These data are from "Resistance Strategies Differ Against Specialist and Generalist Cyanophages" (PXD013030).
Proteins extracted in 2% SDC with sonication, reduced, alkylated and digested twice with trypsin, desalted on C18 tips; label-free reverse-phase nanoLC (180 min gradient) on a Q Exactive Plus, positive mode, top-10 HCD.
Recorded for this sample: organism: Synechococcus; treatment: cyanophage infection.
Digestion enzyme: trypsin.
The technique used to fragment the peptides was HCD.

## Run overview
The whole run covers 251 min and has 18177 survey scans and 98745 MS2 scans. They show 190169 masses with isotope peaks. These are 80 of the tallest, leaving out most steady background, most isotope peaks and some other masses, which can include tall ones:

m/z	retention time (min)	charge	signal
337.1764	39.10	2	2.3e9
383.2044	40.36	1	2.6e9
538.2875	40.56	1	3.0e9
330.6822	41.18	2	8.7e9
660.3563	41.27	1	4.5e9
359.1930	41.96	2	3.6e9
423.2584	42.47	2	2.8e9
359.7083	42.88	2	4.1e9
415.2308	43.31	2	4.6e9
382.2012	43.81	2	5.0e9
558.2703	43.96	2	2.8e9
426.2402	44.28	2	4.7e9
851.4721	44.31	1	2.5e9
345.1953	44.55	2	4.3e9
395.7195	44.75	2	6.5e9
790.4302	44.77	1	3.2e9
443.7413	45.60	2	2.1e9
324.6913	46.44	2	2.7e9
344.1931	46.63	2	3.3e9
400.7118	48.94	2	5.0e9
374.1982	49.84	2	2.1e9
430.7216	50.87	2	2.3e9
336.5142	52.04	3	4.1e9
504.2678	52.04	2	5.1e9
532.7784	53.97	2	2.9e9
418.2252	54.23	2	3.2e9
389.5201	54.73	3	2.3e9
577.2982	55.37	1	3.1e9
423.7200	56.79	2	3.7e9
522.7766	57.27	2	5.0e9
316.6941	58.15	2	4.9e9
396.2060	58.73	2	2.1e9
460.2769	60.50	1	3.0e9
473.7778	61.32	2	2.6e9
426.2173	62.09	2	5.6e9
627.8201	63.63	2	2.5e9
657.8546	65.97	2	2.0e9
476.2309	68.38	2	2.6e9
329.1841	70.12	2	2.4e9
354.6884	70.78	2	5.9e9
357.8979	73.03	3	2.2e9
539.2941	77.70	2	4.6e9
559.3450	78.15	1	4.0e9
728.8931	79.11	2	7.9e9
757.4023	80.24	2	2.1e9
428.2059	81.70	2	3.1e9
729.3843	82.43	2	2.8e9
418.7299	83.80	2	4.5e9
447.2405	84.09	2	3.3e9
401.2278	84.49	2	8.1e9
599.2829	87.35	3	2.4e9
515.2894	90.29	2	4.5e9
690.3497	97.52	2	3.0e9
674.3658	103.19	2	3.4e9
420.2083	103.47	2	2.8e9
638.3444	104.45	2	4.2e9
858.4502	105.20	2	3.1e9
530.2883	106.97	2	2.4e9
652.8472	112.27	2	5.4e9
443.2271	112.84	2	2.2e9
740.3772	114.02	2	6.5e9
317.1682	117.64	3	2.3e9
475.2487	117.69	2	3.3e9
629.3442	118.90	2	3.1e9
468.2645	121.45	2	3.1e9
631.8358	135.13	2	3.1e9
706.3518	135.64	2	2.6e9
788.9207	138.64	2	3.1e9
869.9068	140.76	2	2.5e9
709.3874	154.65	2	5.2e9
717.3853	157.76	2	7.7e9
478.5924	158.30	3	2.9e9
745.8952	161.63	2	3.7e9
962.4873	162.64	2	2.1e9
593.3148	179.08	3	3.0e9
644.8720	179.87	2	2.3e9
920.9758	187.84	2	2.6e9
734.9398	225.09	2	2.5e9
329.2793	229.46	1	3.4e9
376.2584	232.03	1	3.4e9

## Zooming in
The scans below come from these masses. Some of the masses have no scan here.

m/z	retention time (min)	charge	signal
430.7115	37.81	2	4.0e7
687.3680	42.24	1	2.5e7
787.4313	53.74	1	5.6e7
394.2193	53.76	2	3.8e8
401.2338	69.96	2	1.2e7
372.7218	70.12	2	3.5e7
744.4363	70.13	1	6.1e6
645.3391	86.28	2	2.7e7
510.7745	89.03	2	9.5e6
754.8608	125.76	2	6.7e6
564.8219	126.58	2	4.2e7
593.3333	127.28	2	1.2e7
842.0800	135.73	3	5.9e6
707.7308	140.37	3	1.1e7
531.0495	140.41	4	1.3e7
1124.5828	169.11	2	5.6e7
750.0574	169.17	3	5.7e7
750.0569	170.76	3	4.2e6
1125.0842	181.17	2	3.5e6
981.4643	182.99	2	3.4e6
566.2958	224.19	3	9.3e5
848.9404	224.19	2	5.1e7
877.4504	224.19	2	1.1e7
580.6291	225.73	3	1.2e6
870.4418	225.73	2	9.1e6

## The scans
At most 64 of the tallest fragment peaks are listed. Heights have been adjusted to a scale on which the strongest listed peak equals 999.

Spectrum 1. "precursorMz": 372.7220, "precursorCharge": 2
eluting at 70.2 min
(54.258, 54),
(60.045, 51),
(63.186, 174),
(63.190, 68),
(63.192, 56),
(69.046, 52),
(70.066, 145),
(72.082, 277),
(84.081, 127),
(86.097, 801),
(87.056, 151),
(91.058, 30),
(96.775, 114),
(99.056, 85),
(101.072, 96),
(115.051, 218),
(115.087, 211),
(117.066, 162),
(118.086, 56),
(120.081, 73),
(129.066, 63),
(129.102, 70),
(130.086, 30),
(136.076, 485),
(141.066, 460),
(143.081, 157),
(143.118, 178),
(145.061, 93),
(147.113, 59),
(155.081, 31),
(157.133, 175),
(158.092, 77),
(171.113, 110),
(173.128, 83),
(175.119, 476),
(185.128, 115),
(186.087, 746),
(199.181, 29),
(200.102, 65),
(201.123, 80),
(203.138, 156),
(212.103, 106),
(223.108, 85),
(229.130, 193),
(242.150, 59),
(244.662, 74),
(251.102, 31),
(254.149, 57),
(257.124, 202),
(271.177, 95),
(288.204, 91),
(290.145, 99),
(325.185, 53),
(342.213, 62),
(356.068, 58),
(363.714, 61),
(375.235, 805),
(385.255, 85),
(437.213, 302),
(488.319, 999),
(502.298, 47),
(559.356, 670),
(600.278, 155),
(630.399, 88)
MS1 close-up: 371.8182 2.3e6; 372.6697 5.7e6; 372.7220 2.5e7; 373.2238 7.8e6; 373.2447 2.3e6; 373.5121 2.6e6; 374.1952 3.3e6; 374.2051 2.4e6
Candidate peptides: {"GGAALSIR": "98%"}
Peak labels: 175.12 y1; 288.20 y2; 375.24 y3; 488.32 y4; 244.66 y4²⁺; 559.36 y5; 630.40 y6; 115.05 b2; 186.09 b3; 257.12 b4; 271.18 y2-NH3; 87.06 a2; 158.09 a3; 229.13 a4; 363.71 p-H2O²⁺; 101.07 int GA-CO; 115.09 int AA-CO; 129.07 int GA; 143.08 int AA; 157.13 int AL-CO; 173.13 int LS-CO; 185.13 int AL; 200.10 int GAA; 201.12 int LS; 60.05 immonium S; 86.10 immonium L/I

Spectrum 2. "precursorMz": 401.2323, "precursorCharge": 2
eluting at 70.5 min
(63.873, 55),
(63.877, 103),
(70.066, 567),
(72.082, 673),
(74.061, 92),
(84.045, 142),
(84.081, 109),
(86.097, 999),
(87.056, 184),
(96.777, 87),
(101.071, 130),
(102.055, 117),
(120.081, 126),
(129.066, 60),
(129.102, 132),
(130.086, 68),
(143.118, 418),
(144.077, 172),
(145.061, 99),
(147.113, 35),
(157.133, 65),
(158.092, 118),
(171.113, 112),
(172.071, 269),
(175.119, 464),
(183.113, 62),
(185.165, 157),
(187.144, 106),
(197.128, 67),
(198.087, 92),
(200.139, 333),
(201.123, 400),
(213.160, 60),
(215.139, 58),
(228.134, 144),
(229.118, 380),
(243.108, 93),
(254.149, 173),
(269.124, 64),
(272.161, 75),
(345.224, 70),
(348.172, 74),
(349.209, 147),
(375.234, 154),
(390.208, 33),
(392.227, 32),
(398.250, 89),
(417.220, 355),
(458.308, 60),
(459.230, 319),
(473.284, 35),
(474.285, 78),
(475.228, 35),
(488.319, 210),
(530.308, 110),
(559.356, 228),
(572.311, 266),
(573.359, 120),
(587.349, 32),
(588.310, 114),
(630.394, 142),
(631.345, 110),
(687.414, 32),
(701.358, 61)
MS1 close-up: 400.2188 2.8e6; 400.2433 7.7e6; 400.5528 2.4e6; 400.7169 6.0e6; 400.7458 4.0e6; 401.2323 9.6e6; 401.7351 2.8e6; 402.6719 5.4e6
Relative to scan 1, this peptide measures about 57.02 Da heavier. The peaks in common include scan 1's y1, y3, y4, y5 and y6. Moved by the same mass: that scan's b2 to 172.07, b3 to 243.11.
Candidate peptides: {"(cam)-GGAALSIR": "85%", "something else": "15%"}
Peak labels: 175.12 y1; 375.23 y3; 488.32 y4; 559.36 y5; 630.39 y6; 687.41 y7; 172.07 b2; 243.11 b3; 158.09 y1-NH3; 87.06 a1; 144.08 a2; 392.23 p-H2O²⁺; 254.15 int ALS-H2O; 272.16 int ALS; 86.10 immonium L/I

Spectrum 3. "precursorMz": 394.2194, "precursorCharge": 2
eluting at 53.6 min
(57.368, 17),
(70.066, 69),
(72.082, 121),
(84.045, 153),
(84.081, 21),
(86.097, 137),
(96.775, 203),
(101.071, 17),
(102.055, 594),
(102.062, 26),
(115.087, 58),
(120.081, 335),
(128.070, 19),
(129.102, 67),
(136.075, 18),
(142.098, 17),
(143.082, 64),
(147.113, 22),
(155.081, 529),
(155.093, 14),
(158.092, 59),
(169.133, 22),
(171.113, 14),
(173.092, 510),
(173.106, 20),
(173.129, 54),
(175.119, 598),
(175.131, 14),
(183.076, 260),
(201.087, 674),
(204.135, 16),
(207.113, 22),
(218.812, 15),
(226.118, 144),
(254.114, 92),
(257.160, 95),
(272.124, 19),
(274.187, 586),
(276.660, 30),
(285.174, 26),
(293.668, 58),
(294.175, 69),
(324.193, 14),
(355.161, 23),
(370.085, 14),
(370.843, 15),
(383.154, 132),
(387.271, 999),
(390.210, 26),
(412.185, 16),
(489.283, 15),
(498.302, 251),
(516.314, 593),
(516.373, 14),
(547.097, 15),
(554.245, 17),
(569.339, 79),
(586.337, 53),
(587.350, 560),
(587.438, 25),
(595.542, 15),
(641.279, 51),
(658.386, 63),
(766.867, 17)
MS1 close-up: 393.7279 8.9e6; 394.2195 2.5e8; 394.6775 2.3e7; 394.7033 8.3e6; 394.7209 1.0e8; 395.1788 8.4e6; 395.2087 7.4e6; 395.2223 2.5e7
Candidate peptides: {"EAAEIVR": "99%"}
Peak labels: 175.12 y1; 274.19 y2; 387.27 y3; 516.31 y4; 587.35 y5; 294.18 y5²⁺; 658.39 y6; 201.09 b2; 272.12 b3; 158.09 y1-NH3; 257.16 y2-NH3; 498.30 y4-H2O; 569.34 y5-H2O; 285.17 y5-H2O²⁺; 183.08 b2-H2O; 254.11 b3-H2O; 383.15 b4-H2O; 102.06 a1; 173.09 a2; 115.09 int AA-CO; 143.08 int AA; 72.08 immonium V; 84.05 immonium E-H2O; 86.10 immonium L/I

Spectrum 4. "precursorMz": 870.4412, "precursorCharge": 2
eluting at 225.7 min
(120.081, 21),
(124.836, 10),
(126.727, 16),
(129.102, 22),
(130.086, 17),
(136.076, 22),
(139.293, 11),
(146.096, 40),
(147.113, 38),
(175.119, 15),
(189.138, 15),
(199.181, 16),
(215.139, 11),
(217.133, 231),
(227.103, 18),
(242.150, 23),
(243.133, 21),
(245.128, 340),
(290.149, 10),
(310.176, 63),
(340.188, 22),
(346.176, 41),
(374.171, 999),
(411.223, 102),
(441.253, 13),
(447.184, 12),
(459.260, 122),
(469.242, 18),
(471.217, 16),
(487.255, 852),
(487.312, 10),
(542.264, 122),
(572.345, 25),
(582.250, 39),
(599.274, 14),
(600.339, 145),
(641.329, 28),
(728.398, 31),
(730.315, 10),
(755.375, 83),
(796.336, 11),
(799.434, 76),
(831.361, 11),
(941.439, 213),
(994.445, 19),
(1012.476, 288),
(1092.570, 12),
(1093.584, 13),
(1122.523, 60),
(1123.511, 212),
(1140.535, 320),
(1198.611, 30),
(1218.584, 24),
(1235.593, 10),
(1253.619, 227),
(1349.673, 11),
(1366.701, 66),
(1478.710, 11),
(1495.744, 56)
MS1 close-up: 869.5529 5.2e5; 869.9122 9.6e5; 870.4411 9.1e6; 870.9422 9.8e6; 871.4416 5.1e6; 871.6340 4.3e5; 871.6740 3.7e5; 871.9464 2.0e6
Candidate peptides: {"(+26)-FAELIQAADNVMTYK": "85%", "something else": "15%"}
Peak labels: 147.11 y1; 310.18 y2; 411.22 y3; 542.26 y4; 641.33 y5; 755.38 y6; 941.44 y8; 1012.48 y9; 1140.54 y10; 1253.62 y11; 1366.70 y12; 1495.74 y13; 245.13 b2; 374.17 b3; 487.26 b4; 600.34 b5; 728.40 b6; 799.43 b7; 1198.61 b11; 129.10 y1-H2O; 130.09 y1-NH3; 1122.52 y10-H2O; 1123.51 y10-NH3; 1349.67 y12-NH3; 1478.71 y13-NH3; 469.24 b4-H2O; 146.10 a1; 217.13 a2; 346.18 a3; 459.26 a4; 572.35 a5; 215.14 int EL-CO; 242.15 int IQ; 243.13 int EL; 120.08 immonium F; 136.08 immonium Y

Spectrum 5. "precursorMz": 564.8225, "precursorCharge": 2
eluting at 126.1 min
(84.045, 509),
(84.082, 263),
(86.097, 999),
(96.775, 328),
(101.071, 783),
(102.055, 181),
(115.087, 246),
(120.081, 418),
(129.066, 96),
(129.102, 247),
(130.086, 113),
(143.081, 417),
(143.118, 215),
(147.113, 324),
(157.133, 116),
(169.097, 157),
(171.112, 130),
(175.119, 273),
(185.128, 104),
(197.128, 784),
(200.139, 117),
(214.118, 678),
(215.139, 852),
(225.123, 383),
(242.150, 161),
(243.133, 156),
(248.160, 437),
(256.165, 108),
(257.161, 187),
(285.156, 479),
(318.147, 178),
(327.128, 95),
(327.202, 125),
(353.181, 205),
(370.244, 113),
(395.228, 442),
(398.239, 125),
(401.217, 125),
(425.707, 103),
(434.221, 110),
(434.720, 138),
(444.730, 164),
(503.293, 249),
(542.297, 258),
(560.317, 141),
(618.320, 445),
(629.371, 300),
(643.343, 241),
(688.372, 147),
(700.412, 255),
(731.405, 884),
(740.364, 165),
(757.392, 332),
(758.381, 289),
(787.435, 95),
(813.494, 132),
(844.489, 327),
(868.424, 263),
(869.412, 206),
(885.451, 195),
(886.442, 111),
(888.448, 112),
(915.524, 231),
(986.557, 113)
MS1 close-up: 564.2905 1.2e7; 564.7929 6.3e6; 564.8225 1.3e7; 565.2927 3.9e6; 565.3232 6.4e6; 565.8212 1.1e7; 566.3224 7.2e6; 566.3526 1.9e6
Candidate peptides: {"AAAAILDLQSR": "99%"}
Peak labels: 175.12 y1; 503.29 y4; 618.32 y5; 731.41 y6; 844.49 y7; 915.52 y8; 986.56 y9; 143.08 b2; 214.12 b3; 285.16 b4; 398.24 b5; 115.09 a2; 257.16 a4; 370.24 a5; 256.17 int AAI; 327.20 int AAAI; 84.05 immonium Q-NH3; 86.10 immonium L/I; 101.07 immonium Q
Probable second peptide in the scan: ELQNTFFTK [z=2] - 147.11 y1; 243.13 b2; 248.16 y2; 395.23 y3; 542.30 y4; 643.34 y5; 757.39 y6; 885.45 y7

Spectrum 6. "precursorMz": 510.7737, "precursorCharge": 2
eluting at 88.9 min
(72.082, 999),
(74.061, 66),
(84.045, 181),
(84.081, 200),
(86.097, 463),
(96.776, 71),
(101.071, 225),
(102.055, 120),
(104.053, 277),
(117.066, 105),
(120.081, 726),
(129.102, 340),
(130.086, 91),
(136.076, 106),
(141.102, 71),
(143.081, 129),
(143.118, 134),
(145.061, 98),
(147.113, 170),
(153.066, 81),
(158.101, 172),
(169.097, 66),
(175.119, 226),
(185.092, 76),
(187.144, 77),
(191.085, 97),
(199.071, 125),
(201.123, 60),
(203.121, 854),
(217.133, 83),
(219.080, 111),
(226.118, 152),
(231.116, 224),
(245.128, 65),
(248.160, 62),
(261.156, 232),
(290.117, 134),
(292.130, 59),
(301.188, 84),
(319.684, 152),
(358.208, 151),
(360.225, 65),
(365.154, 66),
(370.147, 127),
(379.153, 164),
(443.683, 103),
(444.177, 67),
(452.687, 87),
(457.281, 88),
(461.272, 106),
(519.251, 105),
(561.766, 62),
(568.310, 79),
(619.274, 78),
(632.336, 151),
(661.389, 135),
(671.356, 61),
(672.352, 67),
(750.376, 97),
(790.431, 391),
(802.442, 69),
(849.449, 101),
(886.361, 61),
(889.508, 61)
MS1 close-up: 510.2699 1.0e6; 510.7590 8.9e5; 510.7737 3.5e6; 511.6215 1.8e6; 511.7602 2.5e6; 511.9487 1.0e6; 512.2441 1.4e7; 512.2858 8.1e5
Candidate peptides: {"MVESITVGGK": "99%"}
Peak labels: 147.11 y1; 261.16 y3; 360.23 y4; 461.27 y5; 661.39 y7; 790.43 y8; 231.12 b2; 129.10 y1-H2O; 130.09 y1-NH3; 203.12 a2; 72.08 immonium V; 74.06 immonium T; 84.05 immonium E-H2O; 84.08 immonium K-NH3; 86.10 immonium L/I; 102.06 immonium E; 104.05 immonium M

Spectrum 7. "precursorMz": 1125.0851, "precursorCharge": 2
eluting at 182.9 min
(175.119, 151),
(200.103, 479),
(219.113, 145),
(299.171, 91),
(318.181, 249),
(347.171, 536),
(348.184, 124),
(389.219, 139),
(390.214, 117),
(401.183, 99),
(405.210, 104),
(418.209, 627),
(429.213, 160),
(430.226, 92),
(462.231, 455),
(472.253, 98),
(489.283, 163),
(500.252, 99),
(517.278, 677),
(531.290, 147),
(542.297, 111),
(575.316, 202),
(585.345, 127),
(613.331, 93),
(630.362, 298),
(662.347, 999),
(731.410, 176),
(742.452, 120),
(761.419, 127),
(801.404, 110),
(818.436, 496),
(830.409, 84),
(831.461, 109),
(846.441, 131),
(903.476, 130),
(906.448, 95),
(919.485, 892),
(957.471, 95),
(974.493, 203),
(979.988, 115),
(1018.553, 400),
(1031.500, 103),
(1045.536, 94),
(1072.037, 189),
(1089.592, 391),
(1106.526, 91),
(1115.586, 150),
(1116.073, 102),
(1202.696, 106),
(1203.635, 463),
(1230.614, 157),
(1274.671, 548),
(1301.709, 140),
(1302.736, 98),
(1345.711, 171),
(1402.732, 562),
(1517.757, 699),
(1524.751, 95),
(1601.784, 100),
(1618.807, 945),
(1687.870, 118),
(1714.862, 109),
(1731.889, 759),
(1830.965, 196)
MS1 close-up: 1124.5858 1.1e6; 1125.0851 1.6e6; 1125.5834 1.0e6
Candidate peptides: {"AQFAVLTN(deam)GAANAVTGVSLGGSNK as its M+1 isotope": "90%"}
Peak labels: 348.18 y3; 405.21 y4; 462.23 y5; 575.32 y6; 662.35 y7; 761.42 y8; 818.44 y9; 919.49 y10; 1018.55 y11; 1089.59 y12; 1203.64 y13; 1274.67 y14; 1345.71 y15; 1402.73 y16; 1517.76 y17; 1618.81 y18; 1731.89 y19; 1830.97 y20; 200.10 b2; 347.17 b3; 418.21 b4; 517.28 b5; 630.36 b6; 731.41 b7; 846.44 b8; 974.49 b10; 1045.54 b11; 1230.61 b13; 801.40 y9-NH3; 1601.78 y18-NH3; 1714.86 y19-NH3; 401.18 b4-NH3; 500.25 b5-NH3; 613.33 b6-NH3; 957.47 b10-NH3; 390.21 a4; 489.28 a5; 1115.59 p-H2O²⁺; 1116.07 p-NH3²⁺; 219.11 int FA; 318.18 int FAV

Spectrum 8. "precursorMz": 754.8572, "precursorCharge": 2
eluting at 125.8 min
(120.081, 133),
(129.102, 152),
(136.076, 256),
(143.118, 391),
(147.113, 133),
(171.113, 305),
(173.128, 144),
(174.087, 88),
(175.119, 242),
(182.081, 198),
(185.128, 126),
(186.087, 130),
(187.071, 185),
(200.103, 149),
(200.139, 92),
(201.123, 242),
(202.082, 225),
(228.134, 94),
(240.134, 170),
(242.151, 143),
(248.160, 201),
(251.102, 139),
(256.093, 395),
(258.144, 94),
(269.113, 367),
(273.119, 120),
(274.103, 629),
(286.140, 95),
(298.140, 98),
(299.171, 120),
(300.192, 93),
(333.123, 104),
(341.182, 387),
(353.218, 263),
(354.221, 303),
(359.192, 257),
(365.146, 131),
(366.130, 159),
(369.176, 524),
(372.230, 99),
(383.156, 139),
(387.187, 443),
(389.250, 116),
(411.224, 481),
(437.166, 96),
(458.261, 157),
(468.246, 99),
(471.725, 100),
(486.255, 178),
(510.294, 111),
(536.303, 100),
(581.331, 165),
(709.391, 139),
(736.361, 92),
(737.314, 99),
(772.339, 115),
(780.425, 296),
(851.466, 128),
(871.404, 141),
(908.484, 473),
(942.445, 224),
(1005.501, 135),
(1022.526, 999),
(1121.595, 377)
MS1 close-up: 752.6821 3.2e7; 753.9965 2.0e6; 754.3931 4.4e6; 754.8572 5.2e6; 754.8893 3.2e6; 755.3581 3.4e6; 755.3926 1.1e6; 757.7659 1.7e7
Candidate peptides: {"AVAQGQC(cam)GVALANSY": "90%"}
Peak labels: 182.08 y1; 269.11 y2; 383.16 y3; 171.11 b2; 242.15 b3; 772.34 b8; 871.40 b9; 942.45 b10; 251.10 y2-H2O; 365.15 y3-H2O; 366.13 y3-NH3; 437.17 y4-NH3; 143.12 a2; 228.13 int GVA; 273.12 int ANS; 299.17 int VAQ; 136.08 immonium Y

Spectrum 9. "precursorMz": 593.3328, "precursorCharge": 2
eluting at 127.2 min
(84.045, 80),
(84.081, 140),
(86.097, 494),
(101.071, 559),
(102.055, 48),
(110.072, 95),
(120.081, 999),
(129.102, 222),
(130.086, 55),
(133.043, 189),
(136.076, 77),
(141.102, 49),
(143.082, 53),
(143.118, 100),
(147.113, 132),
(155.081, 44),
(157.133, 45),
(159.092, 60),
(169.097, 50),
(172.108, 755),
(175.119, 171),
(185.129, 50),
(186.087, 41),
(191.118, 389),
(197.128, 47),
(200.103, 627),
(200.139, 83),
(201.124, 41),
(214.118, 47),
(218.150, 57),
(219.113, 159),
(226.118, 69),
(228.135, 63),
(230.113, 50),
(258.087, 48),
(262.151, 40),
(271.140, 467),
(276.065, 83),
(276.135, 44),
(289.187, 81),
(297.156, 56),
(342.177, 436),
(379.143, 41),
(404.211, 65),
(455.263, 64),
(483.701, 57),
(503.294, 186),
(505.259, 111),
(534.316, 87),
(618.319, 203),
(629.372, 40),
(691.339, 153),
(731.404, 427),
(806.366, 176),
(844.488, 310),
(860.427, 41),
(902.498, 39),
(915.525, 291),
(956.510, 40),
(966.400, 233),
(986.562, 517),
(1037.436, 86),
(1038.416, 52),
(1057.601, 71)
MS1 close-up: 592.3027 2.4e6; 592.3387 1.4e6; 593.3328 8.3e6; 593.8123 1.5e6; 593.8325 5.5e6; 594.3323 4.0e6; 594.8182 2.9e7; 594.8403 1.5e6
Compared with scan 5, this peptide measures about 57.02 Da heavier. The peaks in common include scan 5's y1, y4, y5, y6, y7, y8 and y9. Moved by the same mass: scan 5's b2 to 200.10, b3 to 271.14, b4 to 342.18, b5 to 455.26.
Candidate peptides: {"(cam)-AAAAILDLQSR": "85%", "something else": "15%"}
Peak labels: 175.12 y1; 262.15 y2; 503.29 y4; 618.32 y5; 731.40 y6; 844.49 y7; 915.53 y8; 986.56 y9; 1057.60 y10; 200.10 b2; 271.14 b3; 342.18 b4; 455.26 b5; 101.07 a1; 172.11 a2; 143.08 int AA; 157.13 int AI-CO; 185.13 int AI; 214.12 int AAA; 84.05 immonium Q-NH3; 86.10 immonium L/I

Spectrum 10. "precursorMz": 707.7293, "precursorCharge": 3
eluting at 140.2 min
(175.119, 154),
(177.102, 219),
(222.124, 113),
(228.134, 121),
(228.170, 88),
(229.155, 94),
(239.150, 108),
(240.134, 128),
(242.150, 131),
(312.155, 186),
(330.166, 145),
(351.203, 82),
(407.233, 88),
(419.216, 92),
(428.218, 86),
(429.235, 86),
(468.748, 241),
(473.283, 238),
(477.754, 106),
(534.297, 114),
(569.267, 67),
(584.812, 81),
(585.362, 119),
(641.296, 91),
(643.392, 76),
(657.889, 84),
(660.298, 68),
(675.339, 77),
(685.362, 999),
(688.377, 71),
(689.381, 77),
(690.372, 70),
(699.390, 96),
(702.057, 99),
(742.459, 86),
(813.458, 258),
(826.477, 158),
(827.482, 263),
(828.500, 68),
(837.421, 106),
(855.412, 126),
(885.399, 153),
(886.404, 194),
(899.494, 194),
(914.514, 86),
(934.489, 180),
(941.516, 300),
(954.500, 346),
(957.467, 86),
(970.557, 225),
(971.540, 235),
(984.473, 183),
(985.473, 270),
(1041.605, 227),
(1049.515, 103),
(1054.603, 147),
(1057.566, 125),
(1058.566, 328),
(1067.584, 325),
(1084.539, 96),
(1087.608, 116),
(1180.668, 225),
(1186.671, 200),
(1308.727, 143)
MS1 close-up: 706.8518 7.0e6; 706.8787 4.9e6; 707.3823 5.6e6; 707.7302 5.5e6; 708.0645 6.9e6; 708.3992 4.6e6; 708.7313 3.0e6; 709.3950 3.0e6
Candidate peptides: {"NSRPADLTVLIQKPDAGGLR": "90%"}
Peak labels: 175.12 y1; 473.28 y5; 685.36 y7; 813.46 y8; 407.23 y8²⁺; 941.52 y9; 1054.60 y10; 641.30 b6; 428.22 b8²⁺; 954.50 b9; 477.75 b9²⁺; 1067.58 b10; 534.30 b10²⁺; 1180.67 b11; 1308.73 b12; 837.42 b8-H2O; 419.22 b8-H2O²⁺; 468.75 b9-H2O²⁺; 702.06 p-NH3³⁺; 228.13 int GGL; 242.15 int IQ; 312.16 int DLT-H2O; 330.17 int DLT; 429.24 int DLTV

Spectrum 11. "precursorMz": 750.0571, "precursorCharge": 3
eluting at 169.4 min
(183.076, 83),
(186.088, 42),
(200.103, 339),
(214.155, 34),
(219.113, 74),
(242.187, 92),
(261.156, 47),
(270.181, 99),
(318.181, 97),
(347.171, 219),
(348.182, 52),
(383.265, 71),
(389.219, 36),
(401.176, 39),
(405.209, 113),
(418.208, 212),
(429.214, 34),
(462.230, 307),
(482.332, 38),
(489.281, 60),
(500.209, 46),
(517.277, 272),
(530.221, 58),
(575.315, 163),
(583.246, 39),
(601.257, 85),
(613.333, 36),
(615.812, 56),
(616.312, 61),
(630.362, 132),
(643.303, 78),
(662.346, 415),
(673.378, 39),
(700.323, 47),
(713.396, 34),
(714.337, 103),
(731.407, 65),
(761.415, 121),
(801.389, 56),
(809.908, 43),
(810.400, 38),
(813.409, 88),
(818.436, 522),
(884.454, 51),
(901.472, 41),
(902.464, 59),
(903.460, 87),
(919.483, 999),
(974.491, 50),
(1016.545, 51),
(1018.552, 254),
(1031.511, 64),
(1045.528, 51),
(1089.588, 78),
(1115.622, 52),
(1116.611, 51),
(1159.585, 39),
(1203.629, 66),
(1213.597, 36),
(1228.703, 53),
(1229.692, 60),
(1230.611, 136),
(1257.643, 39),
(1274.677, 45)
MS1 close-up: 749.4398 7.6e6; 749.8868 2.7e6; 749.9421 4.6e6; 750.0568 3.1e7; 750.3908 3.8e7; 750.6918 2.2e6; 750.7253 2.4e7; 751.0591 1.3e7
Candidate peptides: {"AQFAVLTN(deam)GAANAVTGVSLGGSNK": "95%"}
Peak labels: 261.16 y2; 405.21 y4; 462.23 y5; 575.32 y6; 662.35 y7; 761.42 y8; 818.44 y9; 919.48 y10; 1018.55 y11; 1089.59 y12; 1203.63 y13; 1274.68 y14; 809.91 y18²⁺; 200.10 b2; 347.17 b3; 418.21 b4; 517.28 b5; 630.36 b6; 731.41 b7; 903.46 b9; 974.49 b10; 1045.53 b11; 1230.61 b13; 901.47 y10-H2O; 902.46 y10-NH3; 1257.64 y14-NH3; 801.39 y18-NH3²⁺; 183.08 b2-NH3; 613.33 b6-NH3; 713.40 b7-H2O; 489.28 a5; 186.09 int AN; 219.11 int FA; 318.18 int FAV

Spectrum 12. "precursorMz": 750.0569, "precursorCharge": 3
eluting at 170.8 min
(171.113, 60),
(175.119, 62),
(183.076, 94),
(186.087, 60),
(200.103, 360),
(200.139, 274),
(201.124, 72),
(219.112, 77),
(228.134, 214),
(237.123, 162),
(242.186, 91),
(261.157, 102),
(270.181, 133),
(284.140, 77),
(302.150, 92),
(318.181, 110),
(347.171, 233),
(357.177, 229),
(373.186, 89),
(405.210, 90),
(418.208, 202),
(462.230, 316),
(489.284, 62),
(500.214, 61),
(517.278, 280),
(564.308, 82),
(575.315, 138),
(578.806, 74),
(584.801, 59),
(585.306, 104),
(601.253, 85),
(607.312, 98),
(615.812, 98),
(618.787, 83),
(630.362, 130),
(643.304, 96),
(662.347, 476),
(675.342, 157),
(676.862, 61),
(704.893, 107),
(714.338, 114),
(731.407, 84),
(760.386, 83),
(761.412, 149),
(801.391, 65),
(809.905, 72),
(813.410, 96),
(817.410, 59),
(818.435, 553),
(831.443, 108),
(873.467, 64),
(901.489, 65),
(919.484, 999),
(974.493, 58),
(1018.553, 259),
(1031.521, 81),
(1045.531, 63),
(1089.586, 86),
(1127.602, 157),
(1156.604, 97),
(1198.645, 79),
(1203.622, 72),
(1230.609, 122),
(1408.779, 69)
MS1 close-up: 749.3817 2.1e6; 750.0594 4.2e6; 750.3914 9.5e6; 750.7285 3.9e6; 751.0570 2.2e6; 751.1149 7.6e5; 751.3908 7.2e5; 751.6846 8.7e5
Same precursor as scan 11. Shared peaks include scan 11's y7, y8, y9, y10, y11, y12, y13 and y18²⁺.
Candidate peptides: {"AQFAVLTN(deam)GAANAVTGVSLGGSNK": "95%"}
Peak labels: 261.16 y2; 405.21 y4; 462.23 y5; 575.32 y6; 662.35 y7; 761.41 y8; 818.44 y9; 919.48 y10; 1018.55 y11; 1089.59 y12; 1203.62 y13; 809.91 y18²⁺; 200.10 b2; 347.17 b3; 418.21 b4; 517.28 b5; 630.36 b6; 731.41 b7; 974.49 b10; 1045.53 b11; 1230.61 b13; 801.39 y18-NH3²⁺; 183.08 b2-NH3; 489.28 a5; 171.11 int AV; 186.09 int AN; 201.12 int VT; 219.11 int FA; 228.13 int LGG; 318.18 int FAV

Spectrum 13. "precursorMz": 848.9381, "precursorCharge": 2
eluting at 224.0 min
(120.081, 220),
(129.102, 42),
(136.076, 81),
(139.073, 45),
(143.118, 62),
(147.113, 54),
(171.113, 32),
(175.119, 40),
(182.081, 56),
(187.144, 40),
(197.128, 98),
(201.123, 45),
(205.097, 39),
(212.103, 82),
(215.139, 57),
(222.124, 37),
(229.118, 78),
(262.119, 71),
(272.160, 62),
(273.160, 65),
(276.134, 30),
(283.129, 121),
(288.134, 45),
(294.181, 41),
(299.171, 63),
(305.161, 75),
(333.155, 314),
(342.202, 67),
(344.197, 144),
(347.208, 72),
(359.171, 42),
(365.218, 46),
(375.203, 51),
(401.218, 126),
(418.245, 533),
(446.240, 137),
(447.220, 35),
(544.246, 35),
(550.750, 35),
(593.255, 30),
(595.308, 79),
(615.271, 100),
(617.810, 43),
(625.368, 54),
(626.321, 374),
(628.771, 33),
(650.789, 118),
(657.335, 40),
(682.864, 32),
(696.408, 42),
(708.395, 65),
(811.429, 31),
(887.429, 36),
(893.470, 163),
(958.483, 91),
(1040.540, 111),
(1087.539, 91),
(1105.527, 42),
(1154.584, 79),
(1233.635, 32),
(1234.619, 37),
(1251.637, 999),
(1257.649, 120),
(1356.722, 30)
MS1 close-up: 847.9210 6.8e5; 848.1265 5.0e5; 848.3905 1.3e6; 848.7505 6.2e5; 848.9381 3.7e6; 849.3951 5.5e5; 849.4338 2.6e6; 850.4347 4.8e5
Candidate peptides: {"AGFGLPNFGQLTEAFK": "99%"}
Peak labels: 147.11 y1; 294.18 y2; 365.22 y3; 595.31 y5; 708.40 y6; 893.47 y8; 1040.54 y9; 1154.58 y10; 1251.64 y11; 626.32 y11²⁺; 682.86 y12²⁺; 276.13 b3; 333.16 b4; 446.24 b5; 657.34 b7; 129.10 y1-H2O; 347.21 y3-H2O; 1233.64 y11-H2O; 1234.62 y11-NH3; 617.81 y11-NH3²⁺; 305.16 a4; 418.25 a5; 143.12 int GL-CO; 171.11 int GL; 187.14 int LT-CO; 197.13 int LT-H2O; 205.10 int GF; 212.10 int PN; 215.14 int LT; 262.12 int NF; 299.17 int GQL; 359.17 int PNF; 375.20 int GFGL; 120.08 immonium F

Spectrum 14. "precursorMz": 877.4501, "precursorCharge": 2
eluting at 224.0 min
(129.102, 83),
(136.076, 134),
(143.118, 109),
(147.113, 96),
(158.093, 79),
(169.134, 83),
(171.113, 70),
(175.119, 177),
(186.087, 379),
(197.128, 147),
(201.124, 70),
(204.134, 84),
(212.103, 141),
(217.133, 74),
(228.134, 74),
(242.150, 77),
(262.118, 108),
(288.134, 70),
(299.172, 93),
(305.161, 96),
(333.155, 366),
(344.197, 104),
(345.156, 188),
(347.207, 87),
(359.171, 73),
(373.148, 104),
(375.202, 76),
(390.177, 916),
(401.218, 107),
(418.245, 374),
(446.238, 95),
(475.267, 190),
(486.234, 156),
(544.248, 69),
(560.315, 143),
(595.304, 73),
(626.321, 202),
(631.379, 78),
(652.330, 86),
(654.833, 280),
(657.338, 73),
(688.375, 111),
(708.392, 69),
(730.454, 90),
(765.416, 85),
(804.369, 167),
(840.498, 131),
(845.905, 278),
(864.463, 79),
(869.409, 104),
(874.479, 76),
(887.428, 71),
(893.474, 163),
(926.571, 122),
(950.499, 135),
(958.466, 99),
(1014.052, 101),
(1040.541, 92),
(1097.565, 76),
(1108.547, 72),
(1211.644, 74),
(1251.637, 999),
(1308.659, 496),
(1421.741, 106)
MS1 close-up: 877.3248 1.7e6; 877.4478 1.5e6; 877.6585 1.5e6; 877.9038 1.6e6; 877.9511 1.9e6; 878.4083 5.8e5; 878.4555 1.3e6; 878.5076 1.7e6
Relative to scan 13, the neutral mass is about 57.02 Da heavier. Recurring here: scan 13's y1, y5, y6, y8, y9, y11 and y11²⁺. Moved by the same mass: that scan's b3 to 333.16, b4 to 390.18.
Candidate peptides: {"(cam)-AGFGLPNFGQLTEAFK": "70%", "something else": "30%"}
Peak labels: 147.11 y1; 595.30 y5; 708.39 y6; 893.47 y8; 1040.54 y9; 1251.64 y11; 626.32 y11²⁺; 1421.74 y13; 186.09 b2; 333.16 b3; 390.18 b4; 129.10 y1-H2O; 347.21 y3-H2O; 158.09 a2; 305.16 a3; 262.12 int GFG; 299.17 int GQL; 359.17 int PNF; 375.20 int GFGL; 446.24 int FGQL; 544.25 int PNFGQ; 657.34 int PNFGQL

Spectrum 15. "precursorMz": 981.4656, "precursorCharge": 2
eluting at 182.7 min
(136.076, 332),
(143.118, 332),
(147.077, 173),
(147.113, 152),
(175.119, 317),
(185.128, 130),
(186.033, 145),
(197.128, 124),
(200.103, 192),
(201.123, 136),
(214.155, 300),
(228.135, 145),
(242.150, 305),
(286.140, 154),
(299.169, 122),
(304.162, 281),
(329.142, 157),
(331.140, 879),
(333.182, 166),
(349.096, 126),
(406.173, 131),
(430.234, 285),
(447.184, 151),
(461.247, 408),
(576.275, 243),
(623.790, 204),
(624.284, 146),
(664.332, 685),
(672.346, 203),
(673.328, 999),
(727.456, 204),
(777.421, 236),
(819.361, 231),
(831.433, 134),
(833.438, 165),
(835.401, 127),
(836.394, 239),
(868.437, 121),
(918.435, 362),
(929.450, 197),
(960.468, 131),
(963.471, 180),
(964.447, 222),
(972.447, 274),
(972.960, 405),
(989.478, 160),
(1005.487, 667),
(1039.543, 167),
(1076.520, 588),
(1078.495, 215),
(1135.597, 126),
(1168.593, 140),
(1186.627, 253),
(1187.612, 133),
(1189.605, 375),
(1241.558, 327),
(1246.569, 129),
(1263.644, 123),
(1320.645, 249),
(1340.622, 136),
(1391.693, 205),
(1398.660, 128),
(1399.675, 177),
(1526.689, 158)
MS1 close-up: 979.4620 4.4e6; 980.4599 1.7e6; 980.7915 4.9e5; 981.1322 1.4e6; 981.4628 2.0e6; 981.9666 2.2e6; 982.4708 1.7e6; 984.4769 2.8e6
Candidate peptides: not identified

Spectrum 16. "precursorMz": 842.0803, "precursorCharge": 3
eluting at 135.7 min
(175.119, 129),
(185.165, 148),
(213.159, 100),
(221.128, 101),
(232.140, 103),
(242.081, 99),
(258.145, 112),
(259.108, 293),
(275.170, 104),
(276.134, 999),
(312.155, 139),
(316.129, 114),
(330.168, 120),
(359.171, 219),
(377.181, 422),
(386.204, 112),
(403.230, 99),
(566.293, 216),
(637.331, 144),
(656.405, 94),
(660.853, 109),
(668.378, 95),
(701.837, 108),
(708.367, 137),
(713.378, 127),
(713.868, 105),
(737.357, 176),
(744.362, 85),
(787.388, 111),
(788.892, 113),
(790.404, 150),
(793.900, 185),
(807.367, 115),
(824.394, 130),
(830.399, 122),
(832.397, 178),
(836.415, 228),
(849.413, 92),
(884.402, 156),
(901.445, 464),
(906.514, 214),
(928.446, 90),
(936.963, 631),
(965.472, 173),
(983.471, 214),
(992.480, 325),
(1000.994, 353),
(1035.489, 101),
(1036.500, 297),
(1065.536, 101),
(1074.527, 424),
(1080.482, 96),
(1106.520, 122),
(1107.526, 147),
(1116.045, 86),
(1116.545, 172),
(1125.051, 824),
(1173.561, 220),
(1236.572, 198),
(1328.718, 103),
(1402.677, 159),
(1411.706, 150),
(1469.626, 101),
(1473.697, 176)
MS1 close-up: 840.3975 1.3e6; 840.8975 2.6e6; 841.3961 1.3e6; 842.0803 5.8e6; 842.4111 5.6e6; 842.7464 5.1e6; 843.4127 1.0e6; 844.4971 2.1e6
Candidate peptides: {"FQTFQASQLATQHAEQAAYQQK": "99%"}
Peak labels: 275.17 y2; 403.23 y3; 566.29 y4; 637.33 y5; 708.37 y6; 965.47 y8; 1036.50 y9; 1173.56 y10; 1402.68 y12; 701.84 y12²⁺; 1473.70 y13; 737.36 y13²⁺; 793.90 y14²⁺; 901.45 y16²⁺; 936.96 y17²⁺; 1000.99 y18²⁺; 1074.53 y19²⁺; 1125.05 y20²⁺; 276.13 b2; 377.18 b3; 258.15 y2-NH3; 386.20 y3-NH3; 849.41 y15-NH3²⁺; 928.45 y17-NH3²⁺; 992.48 y18-NH3²⁺; 1116.05 y20-H2O²⁺; 259.11 b2-NH3; 359.17 b3-H2O; 1116.55 y20-H2O²⁺ 13C

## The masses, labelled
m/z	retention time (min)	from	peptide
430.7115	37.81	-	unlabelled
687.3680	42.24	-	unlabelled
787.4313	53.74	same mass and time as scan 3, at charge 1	EAAEIVR
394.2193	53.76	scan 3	EAAEIVR
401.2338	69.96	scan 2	(cam)-GGAALSIR
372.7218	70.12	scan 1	GGAALSIR
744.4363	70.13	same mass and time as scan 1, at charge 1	GGAALSIR
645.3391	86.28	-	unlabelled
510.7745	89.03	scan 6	MVESITVGGK
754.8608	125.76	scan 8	AVAQGQC(cam)GVALANSY
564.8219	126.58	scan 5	AAAAILDLQSR
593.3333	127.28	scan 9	(cam)-AAAAILDLQSR
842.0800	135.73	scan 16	FQTFQASQLATQHAEQAAYQQK
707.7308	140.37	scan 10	NSRPADLTVLIQKPDAGGLR
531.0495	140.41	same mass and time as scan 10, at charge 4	NSRPADLTVLIQKPDAGGLR
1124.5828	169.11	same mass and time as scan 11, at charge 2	AQFAVLTN(deam)GAANAVTGVSLGGSNK
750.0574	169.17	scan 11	AQFAVLTN(deam)GAANAVTGVSLGGSNK
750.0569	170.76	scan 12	AQFAVLTN(deam)GAANAVTGVSLGGSNK
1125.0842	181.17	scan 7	AQFAVLTN(deam)GAANAVTGVSLGGSNK as its M+1 isotope
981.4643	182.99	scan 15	unlabelled
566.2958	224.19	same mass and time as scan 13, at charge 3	AGFGLPNFGQLTEAFK
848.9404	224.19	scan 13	AGFGLPNFGQLTEAFK
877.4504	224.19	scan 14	(cam)-AGFGLPNFGQLTEAFK (uncertain)
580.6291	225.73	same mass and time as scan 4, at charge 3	(+26)-FAELIQAADNVMTYK
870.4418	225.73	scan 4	(+26)-FAELIQAADNVMTYK